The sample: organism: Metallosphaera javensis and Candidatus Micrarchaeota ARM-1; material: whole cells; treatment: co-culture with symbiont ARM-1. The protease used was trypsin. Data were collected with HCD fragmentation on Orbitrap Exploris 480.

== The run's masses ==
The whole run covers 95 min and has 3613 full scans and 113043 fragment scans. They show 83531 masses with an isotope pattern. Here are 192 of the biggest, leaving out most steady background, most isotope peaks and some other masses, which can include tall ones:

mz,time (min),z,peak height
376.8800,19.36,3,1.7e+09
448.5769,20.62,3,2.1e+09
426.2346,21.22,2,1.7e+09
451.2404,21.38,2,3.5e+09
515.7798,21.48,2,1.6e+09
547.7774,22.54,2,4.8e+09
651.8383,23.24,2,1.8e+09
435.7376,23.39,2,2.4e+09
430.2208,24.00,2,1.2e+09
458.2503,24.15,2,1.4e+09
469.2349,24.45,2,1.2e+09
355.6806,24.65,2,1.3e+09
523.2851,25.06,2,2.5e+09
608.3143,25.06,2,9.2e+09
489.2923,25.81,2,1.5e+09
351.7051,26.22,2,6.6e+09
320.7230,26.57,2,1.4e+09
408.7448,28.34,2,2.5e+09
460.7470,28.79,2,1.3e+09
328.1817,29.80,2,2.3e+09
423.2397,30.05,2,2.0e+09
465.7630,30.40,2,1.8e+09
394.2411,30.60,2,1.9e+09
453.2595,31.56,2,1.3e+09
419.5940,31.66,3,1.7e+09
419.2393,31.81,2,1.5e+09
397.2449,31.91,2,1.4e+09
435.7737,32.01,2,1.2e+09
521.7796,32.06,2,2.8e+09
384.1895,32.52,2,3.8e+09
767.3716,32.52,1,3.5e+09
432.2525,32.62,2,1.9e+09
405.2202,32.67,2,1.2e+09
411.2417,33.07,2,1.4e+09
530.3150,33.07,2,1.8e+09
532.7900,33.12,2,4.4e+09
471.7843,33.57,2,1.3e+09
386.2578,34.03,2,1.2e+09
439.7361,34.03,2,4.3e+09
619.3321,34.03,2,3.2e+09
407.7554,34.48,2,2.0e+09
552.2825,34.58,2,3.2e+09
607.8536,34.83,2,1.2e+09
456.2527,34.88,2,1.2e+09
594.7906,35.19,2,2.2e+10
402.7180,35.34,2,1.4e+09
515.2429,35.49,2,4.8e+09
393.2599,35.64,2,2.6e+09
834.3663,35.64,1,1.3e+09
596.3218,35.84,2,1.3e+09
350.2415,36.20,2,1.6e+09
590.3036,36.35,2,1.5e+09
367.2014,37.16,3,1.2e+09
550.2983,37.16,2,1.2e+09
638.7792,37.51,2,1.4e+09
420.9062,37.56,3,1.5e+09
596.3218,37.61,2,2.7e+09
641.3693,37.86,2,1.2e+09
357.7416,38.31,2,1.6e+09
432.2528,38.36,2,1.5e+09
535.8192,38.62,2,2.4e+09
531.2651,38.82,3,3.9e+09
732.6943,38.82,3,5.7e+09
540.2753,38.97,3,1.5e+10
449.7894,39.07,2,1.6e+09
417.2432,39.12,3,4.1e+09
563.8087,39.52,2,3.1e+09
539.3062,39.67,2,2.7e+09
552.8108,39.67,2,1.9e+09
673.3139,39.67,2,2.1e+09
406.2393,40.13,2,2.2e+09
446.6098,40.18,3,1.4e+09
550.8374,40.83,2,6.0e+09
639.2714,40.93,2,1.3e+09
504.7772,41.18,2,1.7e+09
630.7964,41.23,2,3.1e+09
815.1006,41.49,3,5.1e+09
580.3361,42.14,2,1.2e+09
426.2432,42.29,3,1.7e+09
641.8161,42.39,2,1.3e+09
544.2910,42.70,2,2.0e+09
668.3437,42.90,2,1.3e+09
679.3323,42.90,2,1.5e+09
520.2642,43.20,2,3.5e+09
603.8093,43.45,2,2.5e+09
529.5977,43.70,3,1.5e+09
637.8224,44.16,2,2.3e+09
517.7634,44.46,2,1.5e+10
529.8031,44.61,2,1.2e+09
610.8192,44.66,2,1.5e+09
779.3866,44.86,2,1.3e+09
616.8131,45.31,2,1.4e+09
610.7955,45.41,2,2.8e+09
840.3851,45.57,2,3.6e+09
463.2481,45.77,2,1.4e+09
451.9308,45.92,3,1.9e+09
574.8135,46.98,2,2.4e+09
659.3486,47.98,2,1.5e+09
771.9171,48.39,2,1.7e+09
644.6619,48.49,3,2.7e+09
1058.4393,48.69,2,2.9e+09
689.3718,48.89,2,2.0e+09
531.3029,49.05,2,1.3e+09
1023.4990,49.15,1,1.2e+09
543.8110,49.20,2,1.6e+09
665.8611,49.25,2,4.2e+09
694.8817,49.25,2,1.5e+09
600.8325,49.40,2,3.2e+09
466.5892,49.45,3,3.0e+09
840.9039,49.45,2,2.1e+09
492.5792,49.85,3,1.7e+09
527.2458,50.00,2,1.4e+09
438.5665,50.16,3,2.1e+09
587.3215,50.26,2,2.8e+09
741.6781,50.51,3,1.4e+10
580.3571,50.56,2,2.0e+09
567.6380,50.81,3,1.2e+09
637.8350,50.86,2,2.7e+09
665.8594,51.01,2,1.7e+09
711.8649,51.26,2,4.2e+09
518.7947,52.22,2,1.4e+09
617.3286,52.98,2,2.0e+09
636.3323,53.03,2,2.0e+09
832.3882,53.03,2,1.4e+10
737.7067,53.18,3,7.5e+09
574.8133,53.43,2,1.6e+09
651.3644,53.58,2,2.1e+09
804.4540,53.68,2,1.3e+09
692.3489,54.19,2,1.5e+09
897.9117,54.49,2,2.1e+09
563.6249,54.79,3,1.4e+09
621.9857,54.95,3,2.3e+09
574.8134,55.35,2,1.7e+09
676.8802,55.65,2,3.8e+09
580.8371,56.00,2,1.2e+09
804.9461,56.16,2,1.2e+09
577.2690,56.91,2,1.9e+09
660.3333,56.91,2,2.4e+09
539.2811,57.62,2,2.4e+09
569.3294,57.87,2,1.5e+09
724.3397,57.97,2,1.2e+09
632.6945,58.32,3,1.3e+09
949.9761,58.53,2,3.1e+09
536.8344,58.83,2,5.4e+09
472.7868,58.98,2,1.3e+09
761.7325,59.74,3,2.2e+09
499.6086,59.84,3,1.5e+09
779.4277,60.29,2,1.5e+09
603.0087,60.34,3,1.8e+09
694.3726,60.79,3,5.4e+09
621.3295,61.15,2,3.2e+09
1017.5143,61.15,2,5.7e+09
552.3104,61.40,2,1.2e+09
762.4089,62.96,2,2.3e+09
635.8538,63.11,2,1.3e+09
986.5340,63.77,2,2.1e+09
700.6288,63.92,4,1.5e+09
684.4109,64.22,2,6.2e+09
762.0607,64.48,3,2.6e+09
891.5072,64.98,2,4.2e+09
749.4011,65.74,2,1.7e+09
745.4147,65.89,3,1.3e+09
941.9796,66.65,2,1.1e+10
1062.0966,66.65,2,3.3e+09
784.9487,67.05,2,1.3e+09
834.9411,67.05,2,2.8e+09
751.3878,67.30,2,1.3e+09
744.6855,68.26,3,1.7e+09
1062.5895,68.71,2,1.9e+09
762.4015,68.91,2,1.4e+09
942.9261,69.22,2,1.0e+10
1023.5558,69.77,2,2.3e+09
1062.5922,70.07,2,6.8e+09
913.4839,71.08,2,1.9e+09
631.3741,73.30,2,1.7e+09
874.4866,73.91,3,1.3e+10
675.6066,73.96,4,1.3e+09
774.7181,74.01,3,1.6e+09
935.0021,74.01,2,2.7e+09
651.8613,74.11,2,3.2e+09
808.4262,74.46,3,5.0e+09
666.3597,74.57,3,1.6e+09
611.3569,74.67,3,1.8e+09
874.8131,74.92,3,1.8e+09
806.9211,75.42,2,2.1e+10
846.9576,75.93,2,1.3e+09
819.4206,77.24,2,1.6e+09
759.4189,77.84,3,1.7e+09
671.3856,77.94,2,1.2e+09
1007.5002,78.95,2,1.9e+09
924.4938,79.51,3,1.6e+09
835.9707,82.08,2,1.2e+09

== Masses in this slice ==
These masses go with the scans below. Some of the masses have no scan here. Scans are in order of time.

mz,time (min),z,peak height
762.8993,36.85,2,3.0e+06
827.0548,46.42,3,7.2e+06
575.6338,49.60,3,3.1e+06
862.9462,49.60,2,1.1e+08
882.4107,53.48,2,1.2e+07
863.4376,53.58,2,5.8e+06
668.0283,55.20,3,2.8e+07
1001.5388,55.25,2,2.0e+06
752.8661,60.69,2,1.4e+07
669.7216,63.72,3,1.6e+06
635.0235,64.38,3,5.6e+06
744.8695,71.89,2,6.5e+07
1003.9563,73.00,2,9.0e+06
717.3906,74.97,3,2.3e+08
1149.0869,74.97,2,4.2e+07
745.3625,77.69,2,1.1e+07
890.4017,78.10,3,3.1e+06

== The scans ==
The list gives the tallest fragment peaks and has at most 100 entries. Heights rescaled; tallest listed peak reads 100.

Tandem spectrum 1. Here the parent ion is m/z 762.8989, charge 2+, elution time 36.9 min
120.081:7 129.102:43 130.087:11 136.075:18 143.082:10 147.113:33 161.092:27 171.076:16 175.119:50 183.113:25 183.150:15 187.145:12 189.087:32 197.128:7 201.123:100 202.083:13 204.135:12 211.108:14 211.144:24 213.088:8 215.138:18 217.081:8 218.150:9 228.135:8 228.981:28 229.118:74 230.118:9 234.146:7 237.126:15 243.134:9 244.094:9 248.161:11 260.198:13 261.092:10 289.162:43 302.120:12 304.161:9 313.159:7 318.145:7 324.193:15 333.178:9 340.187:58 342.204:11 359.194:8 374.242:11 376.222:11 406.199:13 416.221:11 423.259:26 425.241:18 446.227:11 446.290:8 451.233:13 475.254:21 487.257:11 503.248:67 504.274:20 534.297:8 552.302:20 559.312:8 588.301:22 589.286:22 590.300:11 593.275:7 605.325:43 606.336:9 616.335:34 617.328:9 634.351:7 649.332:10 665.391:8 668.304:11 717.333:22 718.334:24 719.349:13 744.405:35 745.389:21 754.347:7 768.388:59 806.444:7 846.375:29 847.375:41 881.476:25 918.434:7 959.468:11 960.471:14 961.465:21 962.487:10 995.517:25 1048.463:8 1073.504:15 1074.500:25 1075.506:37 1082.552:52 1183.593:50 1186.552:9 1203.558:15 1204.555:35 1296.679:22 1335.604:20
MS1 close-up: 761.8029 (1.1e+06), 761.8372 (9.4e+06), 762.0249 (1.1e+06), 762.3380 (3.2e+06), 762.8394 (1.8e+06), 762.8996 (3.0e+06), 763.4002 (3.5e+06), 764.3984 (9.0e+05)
Rank 1: EVLTSNLYTQQTK
Estimated confidence: almost certain
Peak annotations: 147.113 y(1); 248.161 y(2); 376.222 y(3); 504.274 y(4); 605.325 y(5); 768.388 y(6); 881.476 y(7); 995.517 y(8); 1082.552 y(9); 1183.593 y(10); 1296.679 y(11); 229.118 b(2); 342.204 b(3); 129.102 y(1)-18; 130.087 y(1)-17; 359.194 y(3)-17; 487.257 y(4)-17; 588.301 y(5)-17; 211.108 b(2)-18; 324.193 b(3)-18; 425.241 b(4)-18; 201.123 a(2); 136.075 Y immonium

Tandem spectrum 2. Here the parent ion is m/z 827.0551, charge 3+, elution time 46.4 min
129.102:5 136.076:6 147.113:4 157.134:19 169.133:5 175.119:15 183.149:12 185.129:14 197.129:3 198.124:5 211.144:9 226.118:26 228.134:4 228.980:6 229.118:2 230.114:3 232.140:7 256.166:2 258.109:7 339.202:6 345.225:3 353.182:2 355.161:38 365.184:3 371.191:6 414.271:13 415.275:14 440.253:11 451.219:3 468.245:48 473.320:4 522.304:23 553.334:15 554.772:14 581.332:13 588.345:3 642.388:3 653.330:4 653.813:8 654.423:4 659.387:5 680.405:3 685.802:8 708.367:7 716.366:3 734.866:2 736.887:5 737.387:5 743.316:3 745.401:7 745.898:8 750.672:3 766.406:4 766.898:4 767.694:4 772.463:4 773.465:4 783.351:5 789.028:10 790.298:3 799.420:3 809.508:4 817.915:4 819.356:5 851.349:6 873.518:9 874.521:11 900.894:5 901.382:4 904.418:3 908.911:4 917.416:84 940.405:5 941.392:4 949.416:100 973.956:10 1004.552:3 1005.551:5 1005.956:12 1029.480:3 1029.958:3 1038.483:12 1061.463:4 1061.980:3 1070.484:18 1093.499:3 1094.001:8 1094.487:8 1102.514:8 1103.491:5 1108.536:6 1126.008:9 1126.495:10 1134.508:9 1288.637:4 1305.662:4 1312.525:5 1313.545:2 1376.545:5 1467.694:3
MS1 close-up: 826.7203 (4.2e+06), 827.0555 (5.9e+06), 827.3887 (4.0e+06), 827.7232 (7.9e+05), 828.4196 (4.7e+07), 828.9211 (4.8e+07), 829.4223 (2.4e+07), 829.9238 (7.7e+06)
Rank 1: LPQEIPVSEDM[Oxidation]DERDADIAYR at M+1
Estimated confidence: almost certain
Peak annotations: 175.119 y(1); 522.304 y(4); 708.367 y(6); 554.772 y(9)(2+); 685.802 y(11)(2+); 743.316 y(12)(2+); 851.349 y(14)(2+); 900.894 y(15)(2+); 949.416 y(16)(2+); 1005.956 y(17)(2+); 1070.484 y(18)(2+); 1134.508 y(19)(2+); 789.028 y(20)(3+); 211.144 b(2); 339.202 b(3); 468.245 b(4); 581.332 b(5); 819.356 y(14)-64(2+); 917.416 y(16)-64(2+); 940.405 y(16)-18(2+); 973.956 y(17)-64(2+); 1038.483 y(18)-64(2+); 1061.463 y(18)-18(2+); 1102.514 y(19)-64(2+); 451.219 b(4)-17; 1061.980 b(19)-18(2+); 183.149 a(2); 440.253 a(4); 553.334 a(5); 353.182 internal QEI-18; 355.161 internal PQE; 371.191 internal QEI; 136.076 Y immonium

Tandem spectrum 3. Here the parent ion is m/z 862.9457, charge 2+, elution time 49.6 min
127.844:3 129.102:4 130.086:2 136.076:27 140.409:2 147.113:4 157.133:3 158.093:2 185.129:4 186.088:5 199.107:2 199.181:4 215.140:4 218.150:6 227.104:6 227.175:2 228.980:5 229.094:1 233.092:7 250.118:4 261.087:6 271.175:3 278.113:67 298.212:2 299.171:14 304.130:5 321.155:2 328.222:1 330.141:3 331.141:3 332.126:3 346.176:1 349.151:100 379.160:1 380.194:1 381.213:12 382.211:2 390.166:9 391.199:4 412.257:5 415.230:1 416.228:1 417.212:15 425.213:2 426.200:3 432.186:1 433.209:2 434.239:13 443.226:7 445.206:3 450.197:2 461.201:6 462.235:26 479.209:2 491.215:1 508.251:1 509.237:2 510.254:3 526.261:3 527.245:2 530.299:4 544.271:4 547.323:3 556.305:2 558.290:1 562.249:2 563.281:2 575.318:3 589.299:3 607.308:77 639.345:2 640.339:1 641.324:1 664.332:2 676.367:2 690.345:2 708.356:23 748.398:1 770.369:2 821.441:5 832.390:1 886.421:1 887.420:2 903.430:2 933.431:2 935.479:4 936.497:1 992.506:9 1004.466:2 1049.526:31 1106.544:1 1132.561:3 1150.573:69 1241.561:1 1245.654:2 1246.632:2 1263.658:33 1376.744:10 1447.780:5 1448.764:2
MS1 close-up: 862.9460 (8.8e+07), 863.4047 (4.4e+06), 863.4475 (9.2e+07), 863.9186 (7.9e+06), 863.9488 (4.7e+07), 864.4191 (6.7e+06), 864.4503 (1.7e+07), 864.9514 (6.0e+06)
Rank 1: YNALITGGNITPEYAK
Estimated confidence: almost certain
Peak annotations: 147.113 y(1); 218.150 y(2); 381.213 y(3); 510.254 y(4); 607.308 y(5); 708.356 y(6); 821.441 y(7); 935.479 y(8); 992.506 y(9); 1049.526 y(10); 1150.573 y(11); 1263.658 y(12); 1376.744 y(13); 1447.780 y(14); 278.113 b(2); 349.151 b(3); 462.235 b(4); 575.318 b(5); 676.367 b(6); 129.102 y(1)-18; 130.086 y(1)-17; 589.299 y(5)-18; 690.345 y(6)-18; 1132.561 y(11)-18; 1245.654 y(12)-18; 1246.632 y(12)-17; 261.087 b(2)-17; 331.141 b(3)-18; 332.126 b(3)-17; 445.206 b(4)-17; 558.290 b(5)-17; 887.420 b(9)-17; 250.118 a(2); 321.155 a(3); 434.239 a(4); 547.323 a(5); 157.133 internal AL-28; 158.093 internal NA-28; 185.129 internal AL; 186.088 internal NA; 199.107 internal TP; 199.181 internal LI-28; 215.140 internal IT; 227.104 internal PE; 227.175 internal LI; 229.094 internal GGN; 298.212 internal ALI; 299.171 internal NAL; 328.222 internal LIT; 330.141 internal TGGN; 390.166 internal PEY; 412.257 internal NALI; 461.201 internal PEYA; 491.215 internal TPEY; 136.076 Y immonium

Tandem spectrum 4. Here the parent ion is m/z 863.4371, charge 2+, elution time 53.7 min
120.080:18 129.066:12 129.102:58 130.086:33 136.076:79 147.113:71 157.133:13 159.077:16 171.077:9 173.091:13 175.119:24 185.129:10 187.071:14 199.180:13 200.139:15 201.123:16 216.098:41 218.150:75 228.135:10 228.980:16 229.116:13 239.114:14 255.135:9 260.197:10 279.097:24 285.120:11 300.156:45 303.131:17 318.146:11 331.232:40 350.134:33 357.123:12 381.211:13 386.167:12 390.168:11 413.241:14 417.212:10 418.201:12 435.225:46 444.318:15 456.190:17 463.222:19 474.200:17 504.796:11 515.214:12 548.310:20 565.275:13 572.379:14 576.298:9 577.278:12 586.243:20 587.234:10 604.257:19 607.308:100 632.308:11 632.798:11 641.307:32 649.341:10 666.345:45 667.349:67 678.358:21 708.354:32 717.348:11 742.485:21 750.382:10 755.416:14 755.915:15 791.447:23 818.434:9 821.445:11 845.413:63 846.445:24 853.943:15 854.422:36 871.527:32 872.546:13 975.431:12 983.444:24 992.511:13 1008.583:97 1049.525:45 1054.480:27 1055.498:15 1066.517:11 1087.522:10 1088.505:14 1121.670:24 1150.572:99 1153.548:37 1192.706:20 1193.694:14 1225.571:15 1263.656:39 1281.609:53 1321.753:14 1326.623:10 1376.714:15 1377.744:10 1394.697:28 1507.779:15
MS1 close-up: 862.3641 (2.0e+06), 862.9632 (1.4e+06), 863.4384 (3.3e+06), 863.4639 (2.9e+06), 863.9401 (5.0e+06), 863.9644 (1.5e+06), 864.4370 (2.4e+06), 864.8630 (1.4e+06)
Relative to scan 3, this peptide measures about 0.98 Da heavier. Recurring here: scan 3's y(3), y(5), y(6), y(7), y(9), y(10), y(11) and y(12). Shifted by that mass: that scan's b(2) to 279.097, b(3) to 350.134, b(4) to 463.222, b(5) to 576.298.
Rank 1: YN[Deamidated]ALITGGNITPEYAK
Estimated confidence: almost certain
Peak annotations: 147.113 y(1); 218.150 y(2); 381.211 y(3); 607.308 y(5); 708.354 y(6); 821.445 y(7); 992.511 y(9); 1049.525 y(10); 1150.572 y(11); 1263.656 y(12); 279.097 b(2); 350.134 b(3); 463.222 b(4); 576.298 b(5); 129.102 y(1)-18; 130.086 y(1)-17; 200.139 y(2)-18; 201.123 y(2)-17; 717.348 b(7)-17; 435.225 a(4); 548.310 a(5); 216.098 internal TGG; 300.156 internal N[Deamidated]AL; 390.168 internal PEY; 413.241 internal N[Deamidated]ALI; 136.076 Y immonium

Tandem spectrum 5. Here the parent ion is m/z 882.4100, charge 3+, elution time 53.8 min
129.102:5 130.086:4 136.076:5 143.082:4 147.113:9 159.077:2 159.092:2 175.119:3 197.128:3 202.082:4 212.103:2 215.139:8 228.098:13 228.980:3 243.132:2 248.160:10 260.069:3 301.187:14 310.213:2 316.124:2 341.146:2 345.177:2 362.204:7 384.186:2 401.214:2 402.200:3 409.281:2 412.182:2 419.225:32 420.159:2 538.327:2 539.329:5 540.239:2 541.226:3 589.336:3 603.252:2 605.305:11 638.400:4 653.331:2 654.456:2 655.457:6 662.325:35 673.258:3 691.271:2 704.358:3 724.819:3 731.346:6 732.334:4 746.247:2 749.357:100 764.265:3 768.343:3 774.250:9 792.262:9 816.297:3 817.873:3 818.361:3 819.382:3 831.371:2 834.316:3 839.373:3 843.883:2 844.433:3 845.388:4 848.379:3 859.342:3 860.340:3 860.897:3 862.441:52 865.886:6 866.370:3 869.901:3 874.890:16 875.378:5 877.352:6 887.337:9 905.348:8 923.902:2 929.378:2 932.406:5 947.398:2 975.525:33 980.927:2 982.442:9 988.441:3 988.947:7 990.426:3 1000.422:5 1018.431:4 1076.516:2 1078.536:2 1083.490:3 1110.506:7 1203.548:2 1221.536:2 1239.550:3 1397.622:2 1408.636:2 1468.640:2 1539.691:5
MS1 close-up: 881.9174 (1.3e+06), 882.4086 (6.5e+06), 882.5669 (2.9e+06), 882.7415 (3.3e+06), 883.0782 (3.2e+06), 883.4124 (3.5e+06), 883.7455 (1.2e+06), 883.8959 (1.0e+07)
Rank 1: unidentified

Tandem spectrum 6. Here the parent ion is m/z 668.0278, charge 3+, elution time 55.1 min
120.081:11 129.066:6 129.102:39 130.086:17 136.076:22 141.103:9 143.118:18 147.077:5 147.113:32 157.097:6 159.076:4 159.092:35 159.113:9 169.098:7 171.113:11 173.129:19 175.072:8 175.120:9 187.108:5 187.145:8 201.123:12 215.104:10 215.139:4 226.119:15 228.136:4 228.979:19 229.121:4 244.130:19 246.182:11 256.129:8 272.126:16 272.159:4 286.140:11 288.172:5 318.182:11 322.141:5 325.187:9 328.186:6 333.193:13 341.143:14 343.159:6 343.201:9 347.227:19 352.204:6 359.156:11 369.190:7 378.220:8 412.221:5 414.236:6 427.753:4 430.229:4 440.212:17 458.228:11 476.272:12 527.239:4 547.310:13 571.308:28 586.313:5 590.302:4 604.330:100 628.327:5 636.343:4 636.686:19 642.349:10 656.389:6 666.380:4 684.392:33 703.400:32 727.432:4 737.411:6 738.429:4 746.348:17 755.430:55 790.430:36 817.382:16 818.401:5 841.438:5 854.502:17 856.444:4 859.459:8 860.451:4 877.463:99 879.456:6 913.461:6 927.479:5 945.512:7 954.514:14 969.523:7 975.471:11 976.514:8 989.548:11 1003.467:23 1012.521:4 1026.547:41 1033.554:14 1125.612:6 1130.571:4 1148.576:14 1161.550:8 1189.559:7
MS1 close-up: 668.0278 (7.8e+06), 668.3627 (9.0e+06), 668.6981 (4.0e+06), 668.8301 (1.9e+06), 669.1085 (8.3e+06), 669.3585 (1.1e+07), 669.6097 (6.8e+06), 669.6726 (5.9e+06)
Rank 1: DKVDLIAVDGVSSVGAETVK
Estimated confidence: almost certain
Peak annotations: 147.113 y(1); 246.182 y(2); 347.227 y(3); 476.272 y(4); 547.310 y(5); 604.330 y(6); 703.400 y(7); 352.204 y(7)(2+); 790.430 y(8); 877.463 y(9); 1033.554 y(11); 1148.576 y(12); 244.130 b(2); 343.201 b(3); 458.228 b(4); 571.308 b(5); 684.392 b(6); 755.430 b(7); 378.220 b(7)(2+); 854.502 b(8); 427.753 b(8)(2+); 969.523 b(9); 1026.547 b(10); 1125.612 b(11); 129.102 y(1)-18; 130.086 y(1)-17; 586.313 y(6)-18; 859.459 y(9)-18; 430.229 y(9)-18(2+); 1130.571 y(12)-18; 226.119 b(2)-18; 325.187 b(3)-18; 440.212 b(4)-18; 666.380 b(6)-18; 737.411 b(7)-18; 727.432 a(7); 129.066 internal GA; 143.118 internal AV-28; 147.077 internal SS-28; 157.097 internal GV; 159.113 internal VS-28; 169.098 internal VS-18; 171.113 internal AV; 173.129 internal TV-28; 175.072 internal SS; 187.108 internal VS; 201.123 internal TV; 215.104 internal VD; 228.136 internal VGA; 272.126 internal VDG; 286.140 internal AVD; 328.186 internal VDL; 343.159 internal AVDG; 359.156 internal DGVS

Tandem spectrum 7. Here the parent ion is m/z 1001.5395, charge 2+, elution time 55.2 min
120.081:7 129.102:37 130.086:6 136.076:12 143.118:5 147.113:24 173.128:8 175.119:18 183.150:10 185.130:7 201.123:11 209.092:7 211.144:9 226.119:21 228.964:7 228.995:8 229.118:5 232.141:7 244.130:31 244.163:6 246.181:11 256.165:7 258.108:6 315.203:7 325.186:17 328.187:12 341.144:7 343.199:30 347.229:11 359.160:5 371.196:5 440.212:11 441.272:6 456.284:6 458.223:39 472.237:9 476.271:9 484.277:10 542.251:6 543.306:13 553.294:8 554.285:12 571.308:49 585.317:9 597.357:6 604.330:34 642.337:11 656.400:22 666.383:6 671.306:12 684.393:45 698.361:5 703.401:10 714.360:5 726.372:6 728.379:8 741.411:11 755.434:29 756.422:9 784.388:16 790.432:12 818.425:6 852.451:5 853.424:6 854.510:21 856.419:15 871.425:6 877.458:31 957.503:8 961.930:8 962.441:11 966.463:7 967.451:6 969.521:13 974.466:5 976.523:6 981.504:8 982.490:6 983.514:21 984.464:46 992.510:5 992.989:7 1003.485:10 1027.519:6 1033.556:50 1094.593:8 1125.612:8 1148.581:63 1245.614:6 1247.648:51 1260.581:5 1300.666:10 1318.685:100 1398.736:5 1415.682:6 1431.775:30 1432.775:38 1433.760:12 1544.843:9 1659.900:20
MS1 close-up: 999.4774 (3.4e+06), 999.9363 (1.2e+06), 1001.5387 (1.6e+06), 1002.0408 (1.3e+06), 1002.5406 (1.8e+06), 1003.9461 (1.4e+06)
The same neutral mass as scan 6, at another charge and at about the same time. The peaks in common include scan 6's y(3), y(4), y(6), y(7), y(8), y(9), y(11) and y(12).
Rank 1: DKVDLIAVDGVSSVGAETVK
Estimated confidence: almost certain
Peak annotations: 147.113 y(1); 246.181 y(2); 347.229 y(3); 476.271 y(4); 604.330 y(6); 703.401 y(7); 790.432 y(8); 877.458 y(9); 976.523 y(10); 1033.556 y(11); 1148.581 y(12); 1247.648 y(13); 1318.685 y(14); 1431.775 y(15); 1544.843 y(16); 1659.900 y(17); 244.130 b(2); 343.199 b(3); 458.223 b(4); 571.308 b(5); 684.393 b(6); 755.434 b(7); 854.510 b(8); 969.521 b(9); 1125.612 b(11); 1398.736 b(14); 728.379 b(15)(2+); 129.102 y(1)-18; 130.086 y(1)-17; 1300.666 y(14)-18; 226.119 b(2)-18; 325.186 b(3)-18; 440.212 b(4)-18; 553.294 b(5)-18; 554.285 b(5)-17; 666.383 b(6)-18; 315.203 a(3); 656.400 a(6); 173.128 internal TV-28; 185.130 internal IA; 201.123 internal TV; 229.118 internal DL; 258.108 internal GAE; 328.187 internal VDL; 371.196 internal VDGV; 441.272 internal VDLI; 456.284 internal KVDL; 1432.775 y(15) 13C

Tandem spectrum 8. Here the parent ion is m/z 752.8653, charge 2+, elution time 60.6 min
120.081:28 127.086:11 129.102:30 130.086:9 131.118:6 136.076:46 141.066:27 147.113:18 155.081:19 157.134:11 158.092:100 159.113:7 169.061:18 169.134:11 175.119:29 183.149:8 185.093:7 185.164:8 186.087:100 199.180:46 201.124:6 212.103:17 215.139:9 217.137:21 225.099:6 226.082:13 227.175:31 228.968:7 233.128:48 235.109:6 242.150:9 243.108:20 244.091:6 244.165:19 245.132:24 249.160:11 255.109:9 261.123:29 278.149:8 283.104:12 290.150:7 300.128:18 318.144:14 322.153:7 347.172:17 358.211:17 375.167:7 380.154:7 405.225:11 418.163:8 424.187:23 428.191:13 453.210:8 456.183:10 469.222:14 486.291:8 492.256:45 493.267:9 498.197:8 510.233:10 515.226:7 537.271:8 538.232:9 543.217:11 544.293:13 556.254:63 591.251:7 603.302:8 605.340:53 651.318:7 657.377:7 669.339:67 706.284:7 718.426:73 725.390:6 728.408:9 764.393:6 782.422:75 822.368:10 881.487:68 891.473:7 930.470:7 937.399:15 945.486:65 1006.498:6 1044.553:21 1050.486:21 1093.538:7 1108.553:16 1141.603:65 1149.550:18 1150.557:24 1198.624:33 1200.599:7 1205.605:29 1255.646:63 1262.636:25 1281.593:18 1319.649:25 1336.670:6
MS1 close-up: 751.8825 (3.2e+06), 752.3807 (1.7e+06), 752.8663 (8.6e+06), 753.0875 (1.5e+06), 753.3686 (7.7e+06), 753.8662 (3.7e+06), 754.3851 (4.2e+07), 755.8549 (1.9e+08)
Rank 1: NAGGPYYLLSFM[Oxidation]R
Estimated confidence: almost certain
Peak annotations: 175.119 y(1); 322.153 y(2); 469.222 y(3); 556.254 y(4); 669.339 y(5); 782.422 y(6); 945.486 y(7); 1108.553 y(8); 1205.605 y(9); 603.302 y(9)(2+); 1262.636 y(10); 1319.649 y(11); 186.087 b(2); 243.108 b(3); 300.128 b(4); 405.225 y(3)-64; 492.256 y(4)-64; 605.340 y(5)-64; 651.318 y(5)-18; 718.426 y(6)-64; 881.487 y(7)-64; 1044.553 y(8)-64; 1141.603 y(9)-64; 1198.624 y(10)-64; 1255.646 y(11)-64; 169.061 b(2)-17; 225.099 b(3)-18; 226.082 b(3)-17; 283.104 b(4)-17; 380.154 b(5)-17; 543.217 b(6)-17; 706.284 b(7)-17; 158.092 a(2); 212.103 internal GGP; 318.144 internal GPY; 375.167 internal GGPY; 424.187 internal PYY; 537.271 internal PYYL; 120.081 F immonium; 136.076 Y immonium

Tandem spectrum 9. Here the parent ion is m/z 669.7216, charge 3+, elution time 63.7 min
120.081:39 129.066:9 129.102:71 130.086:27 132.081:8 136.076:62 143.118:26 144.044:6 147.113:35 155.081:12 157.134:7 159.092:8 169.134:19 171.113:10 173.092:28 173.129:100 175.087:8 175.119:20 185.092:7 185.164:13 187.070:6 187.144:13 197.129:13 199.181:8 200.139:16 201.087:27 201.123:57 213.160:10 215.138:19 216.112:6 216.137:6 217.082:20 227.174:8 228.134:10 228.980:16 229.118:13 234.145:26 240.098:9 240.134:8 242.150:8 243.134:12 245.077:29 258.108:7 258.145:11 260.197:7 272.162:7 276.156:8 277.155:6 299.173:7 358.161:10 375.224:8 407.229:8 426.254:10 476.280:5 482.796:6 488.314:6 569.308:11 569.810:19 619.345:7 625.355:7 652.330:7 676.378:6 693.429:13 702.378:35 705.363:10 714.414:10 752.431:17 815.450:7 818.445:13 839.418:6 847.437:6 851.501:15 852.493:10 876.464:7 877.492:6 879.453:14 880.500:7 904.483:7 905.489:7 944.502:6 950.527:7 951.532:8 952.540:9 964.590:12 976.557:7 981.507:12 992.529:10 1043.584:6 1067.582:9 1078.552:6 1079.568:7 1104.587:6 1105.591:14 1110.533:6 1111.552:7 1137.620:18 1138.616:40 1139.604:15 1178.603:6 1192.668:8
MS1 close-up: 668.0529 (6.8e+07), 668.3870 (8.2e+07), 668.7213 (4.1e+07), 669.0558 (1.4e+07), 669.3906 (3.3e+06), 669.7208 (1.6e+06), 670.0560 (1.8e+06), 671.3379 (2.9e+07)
Rank 1: KAPEIVNVLVEIPSGSNIK
Estimated confidence: highly likely
Peak annotations: 147.113 y(1); 260.197 y(2); 702.378 y(7); 944.502 y(9); 1043.584 y(10); 200.139 b(2); 752.431 b(7); 851.501 b(8); 426.254 b(8)(2+); 964.590 b(9); 482.796 b(9)(2+); 129.102 y(1)-18; 130.086 y(1)-17; 676.378 y(13)-18(2+)

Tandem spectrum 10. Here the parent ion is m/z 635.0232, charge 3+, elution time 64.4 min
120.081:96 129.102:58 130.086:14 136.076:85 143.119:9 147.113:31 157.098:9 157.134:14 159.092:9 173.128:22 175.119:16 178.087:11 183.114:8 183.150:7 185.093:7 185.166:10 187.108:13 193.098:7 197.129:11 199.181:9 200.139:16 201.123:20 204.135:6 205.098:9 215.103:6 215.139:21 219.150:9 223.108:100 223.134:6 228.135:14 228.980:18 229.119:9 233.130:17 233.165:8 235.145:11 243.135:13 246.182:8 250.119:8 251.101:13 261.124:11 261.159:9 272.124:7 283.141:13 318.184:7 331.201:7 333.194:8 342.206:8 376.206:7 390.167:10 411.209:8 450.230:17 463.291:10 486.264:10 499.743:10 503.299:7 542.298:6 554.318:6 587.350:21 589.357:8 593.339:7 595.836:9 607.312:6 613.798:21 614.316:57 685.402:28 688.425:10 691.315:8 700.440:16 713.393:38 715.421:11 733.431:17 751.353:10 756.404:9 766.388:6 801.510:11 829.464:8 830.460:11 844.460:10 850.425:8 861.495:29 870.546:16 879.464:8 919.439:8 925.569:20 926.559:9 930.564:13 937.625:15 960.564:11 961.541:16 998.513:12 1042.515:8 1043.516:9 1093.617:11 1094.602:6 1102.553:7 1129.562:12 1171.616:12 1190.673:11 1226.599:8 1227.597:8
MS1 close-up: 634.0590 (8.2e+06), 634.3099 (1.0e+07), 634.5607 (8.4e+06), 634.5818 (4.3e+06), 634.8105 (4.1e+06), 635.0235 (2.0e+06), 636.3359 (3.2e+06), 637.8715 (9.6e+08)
Rank 1: SRELQVPYELVELTVK
Estimated confidence: almost certain
Peak annotations: 147.113 y(1); 246.182 y(2); 589.357 y(5); 688.425 y(6); 801.510 y(7); 930.564 y(8); 1093.617 y(9); 1190.673 y(10); 595.836 y(10)(2+); 830.460 y(14)(2+); 486.264 b(4); 614.316 b(5); 713.393 b(6); 1102.553 b(9); 129.102 y(1)-18; 130.086 y(1)-17; 178.087 b(3)-18(2+); 685.402 a(6); 342.206 internal ELV; 390.167 internal PYE; 136.076 Y immonium

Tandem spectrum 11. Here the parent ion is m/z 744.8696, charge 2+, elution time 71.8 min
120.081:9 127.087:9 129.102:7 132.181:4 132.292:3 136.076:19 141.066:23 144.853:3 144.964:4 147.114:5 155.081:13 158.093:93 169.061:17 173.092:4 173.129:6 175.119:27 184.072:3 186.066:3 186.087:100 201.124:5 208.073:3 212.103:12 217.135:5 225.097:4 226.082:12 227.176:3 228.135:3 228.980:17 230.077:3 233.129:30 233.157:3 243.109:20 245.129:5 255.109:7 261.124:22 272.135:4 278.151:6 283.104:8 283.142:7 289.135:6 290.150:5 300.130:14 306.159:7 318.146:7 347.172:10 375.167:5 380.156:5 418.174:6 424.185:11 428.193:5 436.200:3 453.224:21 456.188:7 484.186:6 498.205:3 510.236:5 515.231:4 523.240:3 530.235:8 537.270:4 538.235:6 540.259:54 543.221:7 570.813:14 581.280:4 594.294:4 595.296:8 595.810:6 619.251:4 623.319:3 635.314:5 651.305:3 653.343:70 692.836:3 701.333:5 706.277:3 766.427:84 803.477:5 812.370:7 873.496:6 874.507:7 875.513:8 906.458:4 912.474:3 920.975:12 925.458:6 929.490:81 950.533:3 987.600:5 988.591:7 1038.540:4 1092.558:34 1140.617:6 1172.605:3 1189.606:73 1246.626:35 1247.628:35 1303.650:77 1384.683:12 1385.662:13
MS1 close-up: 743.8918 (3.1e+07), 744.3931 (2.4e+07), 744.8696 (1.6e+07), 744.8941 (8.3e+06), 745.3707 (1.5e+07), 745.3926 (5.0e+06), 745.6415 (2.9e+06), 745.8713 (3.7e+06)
Relative to scan 8, this peptide measures about 15.99 Da lighter. Shared peaks include scan 8's b(2), b(3), b(4) and y(1). Shifted by that mass: scan 8's y(2) to 306.159, y(3) to 453.224, y(4) to 540.259, y(5) to 653.343, y(6) to 766.427.
Rank 1: NAGGPYYLLSFMR
Estimated confidence: almost certain
Peak annotations: 175.119 y(1); 306.159 y(2); 453.224 y(3); 540.259 y(4); 653.343 y(5); 766.427 y(6); 929.490 y(7); 1092.558 y(8); 1189.606 y(9); 1246.626 y(10); 1303.650 y(11); 186.087 b(2); 243.109 b(3); 300.130 b(4); 289.135 y(2)-17; 436.200 y(3)-17; 169.061 b(2)-17; 225.097 b(3)-18; 226.082 b(3)-17; 283.104 b(4)-17; 380.156 b(5)-17; 543.221 b(6)-17; 706.277 b(7)-17; 158.093 a(2); 272.135 a(4); 127.087 internal GP-28; 155.081 internal GP; 173.129 internal LS-28; 201.124 internal LS; 212.103 internal GGP; 227.176 internal LL; 233.129 internal PY-28; 261.124 internal PY; 283.142 internal AGGP; 318.146 internal GPY; 375.167 internal GGPY; 424.185 internal PYY; 537.270 internal PYYL; 120.081 F immonium; 136.076 Y immonium; 1247.628 y(10) 13C

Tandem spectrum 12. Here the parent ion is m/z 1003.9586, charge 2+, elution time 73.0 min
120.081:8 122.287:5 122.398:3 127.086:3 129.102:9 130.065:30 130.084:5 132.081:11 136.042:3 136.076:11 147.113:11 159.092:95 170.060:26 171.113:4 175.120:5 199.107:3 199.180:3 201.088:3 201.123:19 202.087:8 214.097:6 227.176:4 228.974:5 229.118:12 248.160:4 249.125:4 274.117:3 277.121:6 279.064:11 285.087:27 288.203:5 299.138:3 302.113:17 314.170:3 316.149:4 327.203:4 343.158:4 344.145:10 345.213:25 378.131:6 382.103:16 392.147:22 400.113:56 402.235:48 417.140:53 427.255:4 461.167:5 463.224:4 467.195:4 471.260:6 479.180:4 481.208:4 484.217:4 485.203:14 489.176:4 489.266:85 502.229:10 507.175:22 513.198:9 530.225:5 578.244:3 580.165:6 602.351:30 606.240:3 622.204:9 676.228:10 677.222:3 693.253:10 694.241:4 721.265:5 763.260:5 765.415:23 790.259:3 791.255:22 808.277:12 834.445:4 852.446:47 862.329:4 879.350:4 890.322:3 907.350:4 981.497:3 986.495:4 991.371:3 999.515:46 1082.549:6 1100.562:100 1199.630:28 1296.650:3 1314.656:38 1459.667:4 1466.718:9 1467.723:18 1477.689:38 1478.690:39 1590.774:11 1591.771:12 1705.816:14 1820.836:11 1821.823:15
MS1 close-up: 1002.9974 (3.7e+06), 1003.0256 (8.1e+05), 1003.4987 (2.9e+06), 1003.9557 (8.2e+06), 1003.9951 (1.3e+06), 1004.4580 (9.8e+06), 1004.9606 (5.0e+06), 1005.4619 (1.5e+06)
Rank 1: WDDLM[Oxidation]DITFSYISGPTK at M+2
Estimated confidence: highly likely
Peak annotations: 147.113 y(1); 248.160 y(2); 345.213 y(3); 402.235 y(4); 489.266 y(5); 602.351 y(6); 765.415 y(7); 852.446 y(8); 999.515 y(9); 1100.562 y(10); 302.113 b(2); 417.140 b(3); 530.225 b(4); 129.102 y(1)-18; 130.084 y(1)-17; 327.203 y(3)-18; 471.260 y(5)-18; 981.497 y(9)-18; 1082.549 y(10)-18; 274.117 a(2); 502.229 a(4); 171.113 internal PT-28; 199.107 internal PT; 201.123 internal IS; 229.118 internal DL; 249.125 internal TF; 343.158 internal SGPT; 344.145 internal DDL; 120.081 F immonium; 136.076 Y immonium; 159.092 W immonium

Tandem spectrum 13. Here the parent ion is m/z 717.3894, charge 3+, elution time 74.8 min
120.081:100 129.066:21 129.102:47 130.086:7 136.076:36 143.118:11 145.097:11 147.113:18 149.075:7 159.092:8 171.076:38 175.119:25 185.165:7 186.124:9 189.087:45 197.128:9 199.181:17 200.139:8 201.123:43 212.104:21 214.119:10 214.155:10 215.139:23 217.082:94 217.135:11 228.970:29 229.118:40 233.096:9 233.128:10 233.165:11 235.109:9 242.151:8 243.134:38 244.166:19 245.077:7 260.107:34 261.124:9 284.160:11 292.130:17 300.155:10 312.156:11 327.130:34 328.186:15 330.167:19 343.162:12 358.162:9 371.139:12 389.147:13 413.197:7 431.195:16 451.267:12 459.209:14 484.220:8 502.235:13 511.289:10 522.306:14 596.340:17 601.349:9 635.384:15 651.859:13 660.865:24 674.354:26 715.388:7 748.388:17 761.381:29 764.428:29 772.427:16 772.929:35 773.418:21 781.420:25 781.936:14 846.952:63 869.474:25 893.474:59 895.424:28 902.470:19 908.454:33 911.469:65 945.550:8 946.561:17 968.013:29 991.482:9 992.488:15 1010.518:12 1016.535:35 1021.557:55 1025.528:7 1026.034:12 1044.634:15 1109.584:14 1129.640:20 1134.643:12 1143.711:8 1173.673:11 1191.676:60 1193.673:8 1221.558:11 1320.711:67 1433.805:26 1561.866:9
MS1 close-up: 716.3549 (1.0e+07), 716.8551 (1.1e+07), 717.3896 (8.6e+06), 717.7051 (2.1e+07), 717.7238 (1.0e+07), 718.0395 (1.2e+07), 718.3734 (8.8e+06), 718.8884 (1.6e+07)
Rank 1: KLVNAVDEFILFSPFGEPK
Estimated confidence: highly likely
Peak annotations: 147.113 y(1); 244.166 y(2); 674.354 y(6); 761.381 y(7); 908.454 y(8); 869.474 b(8); 1016.535 b(9); 1129.640 b(10); 129.102 y(1)-18; 130.086 y(1)-17; 413.197 y(4)-17; 120.081 F immonium
Probably co-isolated: TDLEMQIEGLKEELAYLR/3 at m/z 717.71, with 175.119 y(1); 217.082 b(2); 330.167 b(3); 451.267 y(3); 459.209 b(4); 522.306 y(4); 635.384 y(5); 764.428 y(6); 893.474 y(7); 1191.676 y(10); 1320.711 y(11); 1433.805 y(12); 1561.866 y(13)

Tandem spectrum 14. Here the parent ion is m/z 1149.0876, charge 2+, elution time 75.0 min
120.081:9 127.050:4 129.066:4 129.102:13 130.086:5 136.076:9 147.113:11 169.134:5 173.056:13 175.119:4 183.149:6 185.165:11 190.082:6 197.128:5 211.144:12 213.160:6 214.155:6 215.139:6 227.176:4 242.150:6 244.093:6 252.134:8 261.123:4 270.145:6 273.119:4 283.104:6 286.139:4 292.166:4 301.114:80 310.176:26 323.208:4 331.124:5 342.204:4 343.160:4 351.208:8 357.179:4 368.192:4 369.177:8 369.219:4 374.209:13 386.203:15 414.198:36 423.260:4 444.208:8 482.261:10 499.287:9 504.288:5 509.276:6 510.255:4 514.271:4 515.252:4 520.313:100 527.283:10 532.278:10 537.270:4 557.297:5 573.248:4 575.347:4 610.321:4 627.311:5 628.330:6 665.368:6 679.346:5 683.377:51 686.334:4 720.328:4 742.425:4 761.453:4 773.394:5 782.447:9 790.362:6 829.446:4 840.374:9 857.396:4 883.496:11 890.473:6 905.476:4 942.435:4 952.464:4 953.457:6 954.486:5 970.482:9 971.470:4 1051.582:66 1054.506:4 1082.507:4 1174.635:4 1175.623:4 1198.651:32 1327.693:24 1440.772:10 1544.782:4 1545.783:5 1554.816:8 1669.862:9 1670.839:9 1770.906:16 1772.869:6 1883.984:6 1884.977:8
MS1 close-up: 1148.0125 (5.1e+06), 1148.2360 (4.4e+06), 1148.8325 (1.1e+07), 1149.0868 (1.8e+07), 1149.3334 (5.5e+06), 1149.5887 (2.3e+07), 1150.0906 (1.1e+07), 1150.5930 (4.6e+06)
Rank 1: no reliable match

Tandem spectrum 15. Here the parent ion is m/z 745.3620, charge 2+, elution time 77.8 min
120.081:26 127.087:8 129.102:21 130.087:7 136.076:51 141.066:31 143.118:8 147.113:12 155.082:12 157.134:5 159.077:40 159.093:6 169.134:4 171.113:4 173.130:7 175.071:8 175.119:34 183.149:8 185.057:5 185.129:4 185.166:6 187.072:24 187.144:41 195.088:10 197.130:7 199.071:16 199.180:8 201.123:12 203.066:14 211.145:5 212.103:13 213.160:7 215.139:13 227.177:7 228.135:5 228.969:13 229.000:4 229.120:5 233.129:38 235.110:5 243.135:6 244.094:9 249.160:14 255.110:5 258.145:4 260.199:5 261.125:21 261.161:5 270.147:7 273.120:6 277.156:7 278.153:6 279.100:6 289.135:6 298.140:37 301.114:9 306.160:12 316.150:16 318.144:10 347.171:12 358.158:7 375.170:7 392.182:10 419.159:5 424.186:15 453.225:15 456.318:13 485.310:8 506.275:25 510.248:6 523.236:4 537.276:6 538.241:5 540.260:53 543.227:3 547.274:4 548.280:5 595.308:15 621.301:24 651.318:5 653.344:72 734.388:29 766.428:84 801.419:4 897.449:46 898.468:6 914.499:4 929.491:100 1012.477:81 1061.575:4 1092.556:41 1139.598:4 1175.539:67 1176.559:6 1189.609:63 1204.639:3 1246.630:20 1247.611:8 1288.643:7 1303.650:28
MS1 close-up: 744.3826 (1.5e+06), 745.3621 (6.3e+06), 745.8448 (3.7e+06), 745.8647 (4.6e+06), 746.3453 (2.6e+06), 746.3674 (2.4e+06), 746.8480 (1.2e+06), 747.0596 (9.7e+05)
Compared with scan 11, the neutral mass is about 0.98 Da heavier. Recurring here: that scan's y(4), y(5), y(6), y(7), y(8), y(9), y(10) and y(11). Shifted by that mass: that scan's b(2) to 187.072, b(3) to 244.094, b(4) to 301.114.
Rank 1: N[Deamidated]AGGPYYLLSFMR
Estimated confidence: highly likely
Peak annotations: 175.119 y(1); 306.160 y(2); 453.225 y(3); 540.260 y(4); 653.344 y(5); 766.428 y(6); 929.491 y(7); 1092.556 y(8); 1189.609 y(9); 595.308 y(9)(2+); 1246.630 y(10); 1303.650 y(11); 187.072 b(2); 244.094 b(3); 301.114 b(4); 289.135 y(2)-17; 523.236 y(4)-17; 159.077 a(2); 273.120 a(4); 127.087 internal GP-28; 155.082 internal GP; 173.130 internal LS-28; 199.180 internal LL-28; 201.123 internal LS; 212.103 internal GGP; 227.177 internal LL; 233.129 internal PY-28; 249.160 internal YL-28; 261.125 internal PY; 277.156 internal YL; 318.144 internal GPY; 424.186 internal PYY; 120.081 F immonium; 136.076 Y immonium

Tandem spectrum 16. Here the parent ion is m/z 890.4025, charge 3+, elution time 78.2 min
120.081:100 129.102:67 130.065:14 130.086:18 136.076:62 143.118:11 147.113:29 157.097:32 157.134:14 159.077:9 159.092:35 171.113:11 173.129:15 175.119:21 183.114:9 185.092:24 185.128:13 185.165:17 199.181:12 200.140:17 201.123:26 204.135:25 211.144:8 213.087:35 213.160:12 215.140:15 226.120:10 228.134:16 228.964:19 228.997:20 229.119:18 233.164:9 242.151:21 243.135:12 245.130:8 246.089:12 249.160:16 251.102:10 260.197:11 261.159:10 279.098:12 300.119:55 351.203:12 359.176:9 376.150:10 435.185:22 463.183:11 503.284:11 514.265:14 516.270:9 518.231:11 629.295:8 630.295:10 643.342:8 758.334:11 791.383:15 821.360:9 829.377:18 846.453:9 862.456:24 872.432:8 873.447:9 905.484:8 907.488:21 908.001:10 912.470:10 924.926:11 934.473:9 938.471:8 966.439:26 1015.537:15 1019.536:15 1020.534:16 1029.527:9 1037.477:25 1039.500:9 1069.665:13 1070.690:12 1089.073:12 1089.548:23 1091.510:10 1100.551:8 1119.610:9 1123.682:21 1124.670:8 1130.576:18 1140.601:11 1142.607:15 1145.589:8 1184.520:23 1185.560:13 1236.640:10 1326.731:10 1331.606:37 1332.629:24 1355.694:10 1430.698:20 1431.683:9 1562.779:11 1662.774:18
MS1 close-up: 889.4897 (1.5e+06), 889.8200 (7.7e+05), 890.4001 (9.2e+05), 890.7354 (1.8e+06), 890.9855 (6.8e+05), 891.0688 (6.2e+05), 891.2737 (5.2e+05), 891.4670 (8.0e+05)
Rank 1: SPDYMNLWTMVFFAHAEDYFGK
Estimated confidence: almost certain
Peak annotations: 147.113 y(1); 204.135 y(2); 351.203 y(3); 514.265 y(4); 629.295 y(5); 758.334 y(6); 829.377 y(7); 966.439 y(8); 1037.477 y(9); 1184.520 y(10); 1331.606 y(11); 1430.698 y(12); 1662.774 y(14); 924.926 y(15)(2+); 1185.560 y(19)(2+); 185.092 b(2); 300.119 b(3); 463.183 b(4); 821.360 b(7); 129.102 y(1)-18; 130.086 y(1)-17; 157.097 a(2); 435.185 a(4); 359.176 internal MNL; 376.150 internal PDY; 120.081 F immonium; 136.076 Y immonium; 159.092 W immonium

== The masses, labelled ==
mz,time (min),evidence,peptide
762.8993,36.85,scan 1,EVLTSNLYTQQTK
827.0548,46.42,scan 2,LPQEIPVSEDM[Oxidation]DERDADIAYR at M+1
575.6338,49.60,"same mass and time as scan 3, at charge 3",YNALITGGNITPEYAK
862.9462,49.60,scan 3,YNALITGGNITPEYAK
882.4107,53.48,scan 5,unknown
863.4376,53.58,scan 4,YN[Deamidated]ALITGGNITPEYAK
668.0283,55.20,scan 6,DKVDLIAVDGVSSVGAETVK
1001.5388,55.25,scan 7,DKVDLIAVDGVSSVGAETVK
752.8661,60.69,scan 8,NAGGPYYLLSFM[Oxidation]R
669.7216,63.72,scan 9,KAPEIVNVLVEIPSGSNIK
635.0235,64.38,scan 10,SRELQVPYELVELTVK
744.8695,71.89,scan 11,NAGGPYYLLSFMR
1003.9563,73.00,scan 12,WDDLM[Oxidation]DITFSYISGPTK at M+2
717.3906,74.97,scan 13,KLVNAVDEFILFSPFGEPK
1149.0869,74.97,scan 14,unknown
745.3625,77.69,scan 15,N[Deamidated]AGGPYYLLSFMR
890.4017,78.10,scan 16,SPDYMNLWTMVFFAHAEDYFGK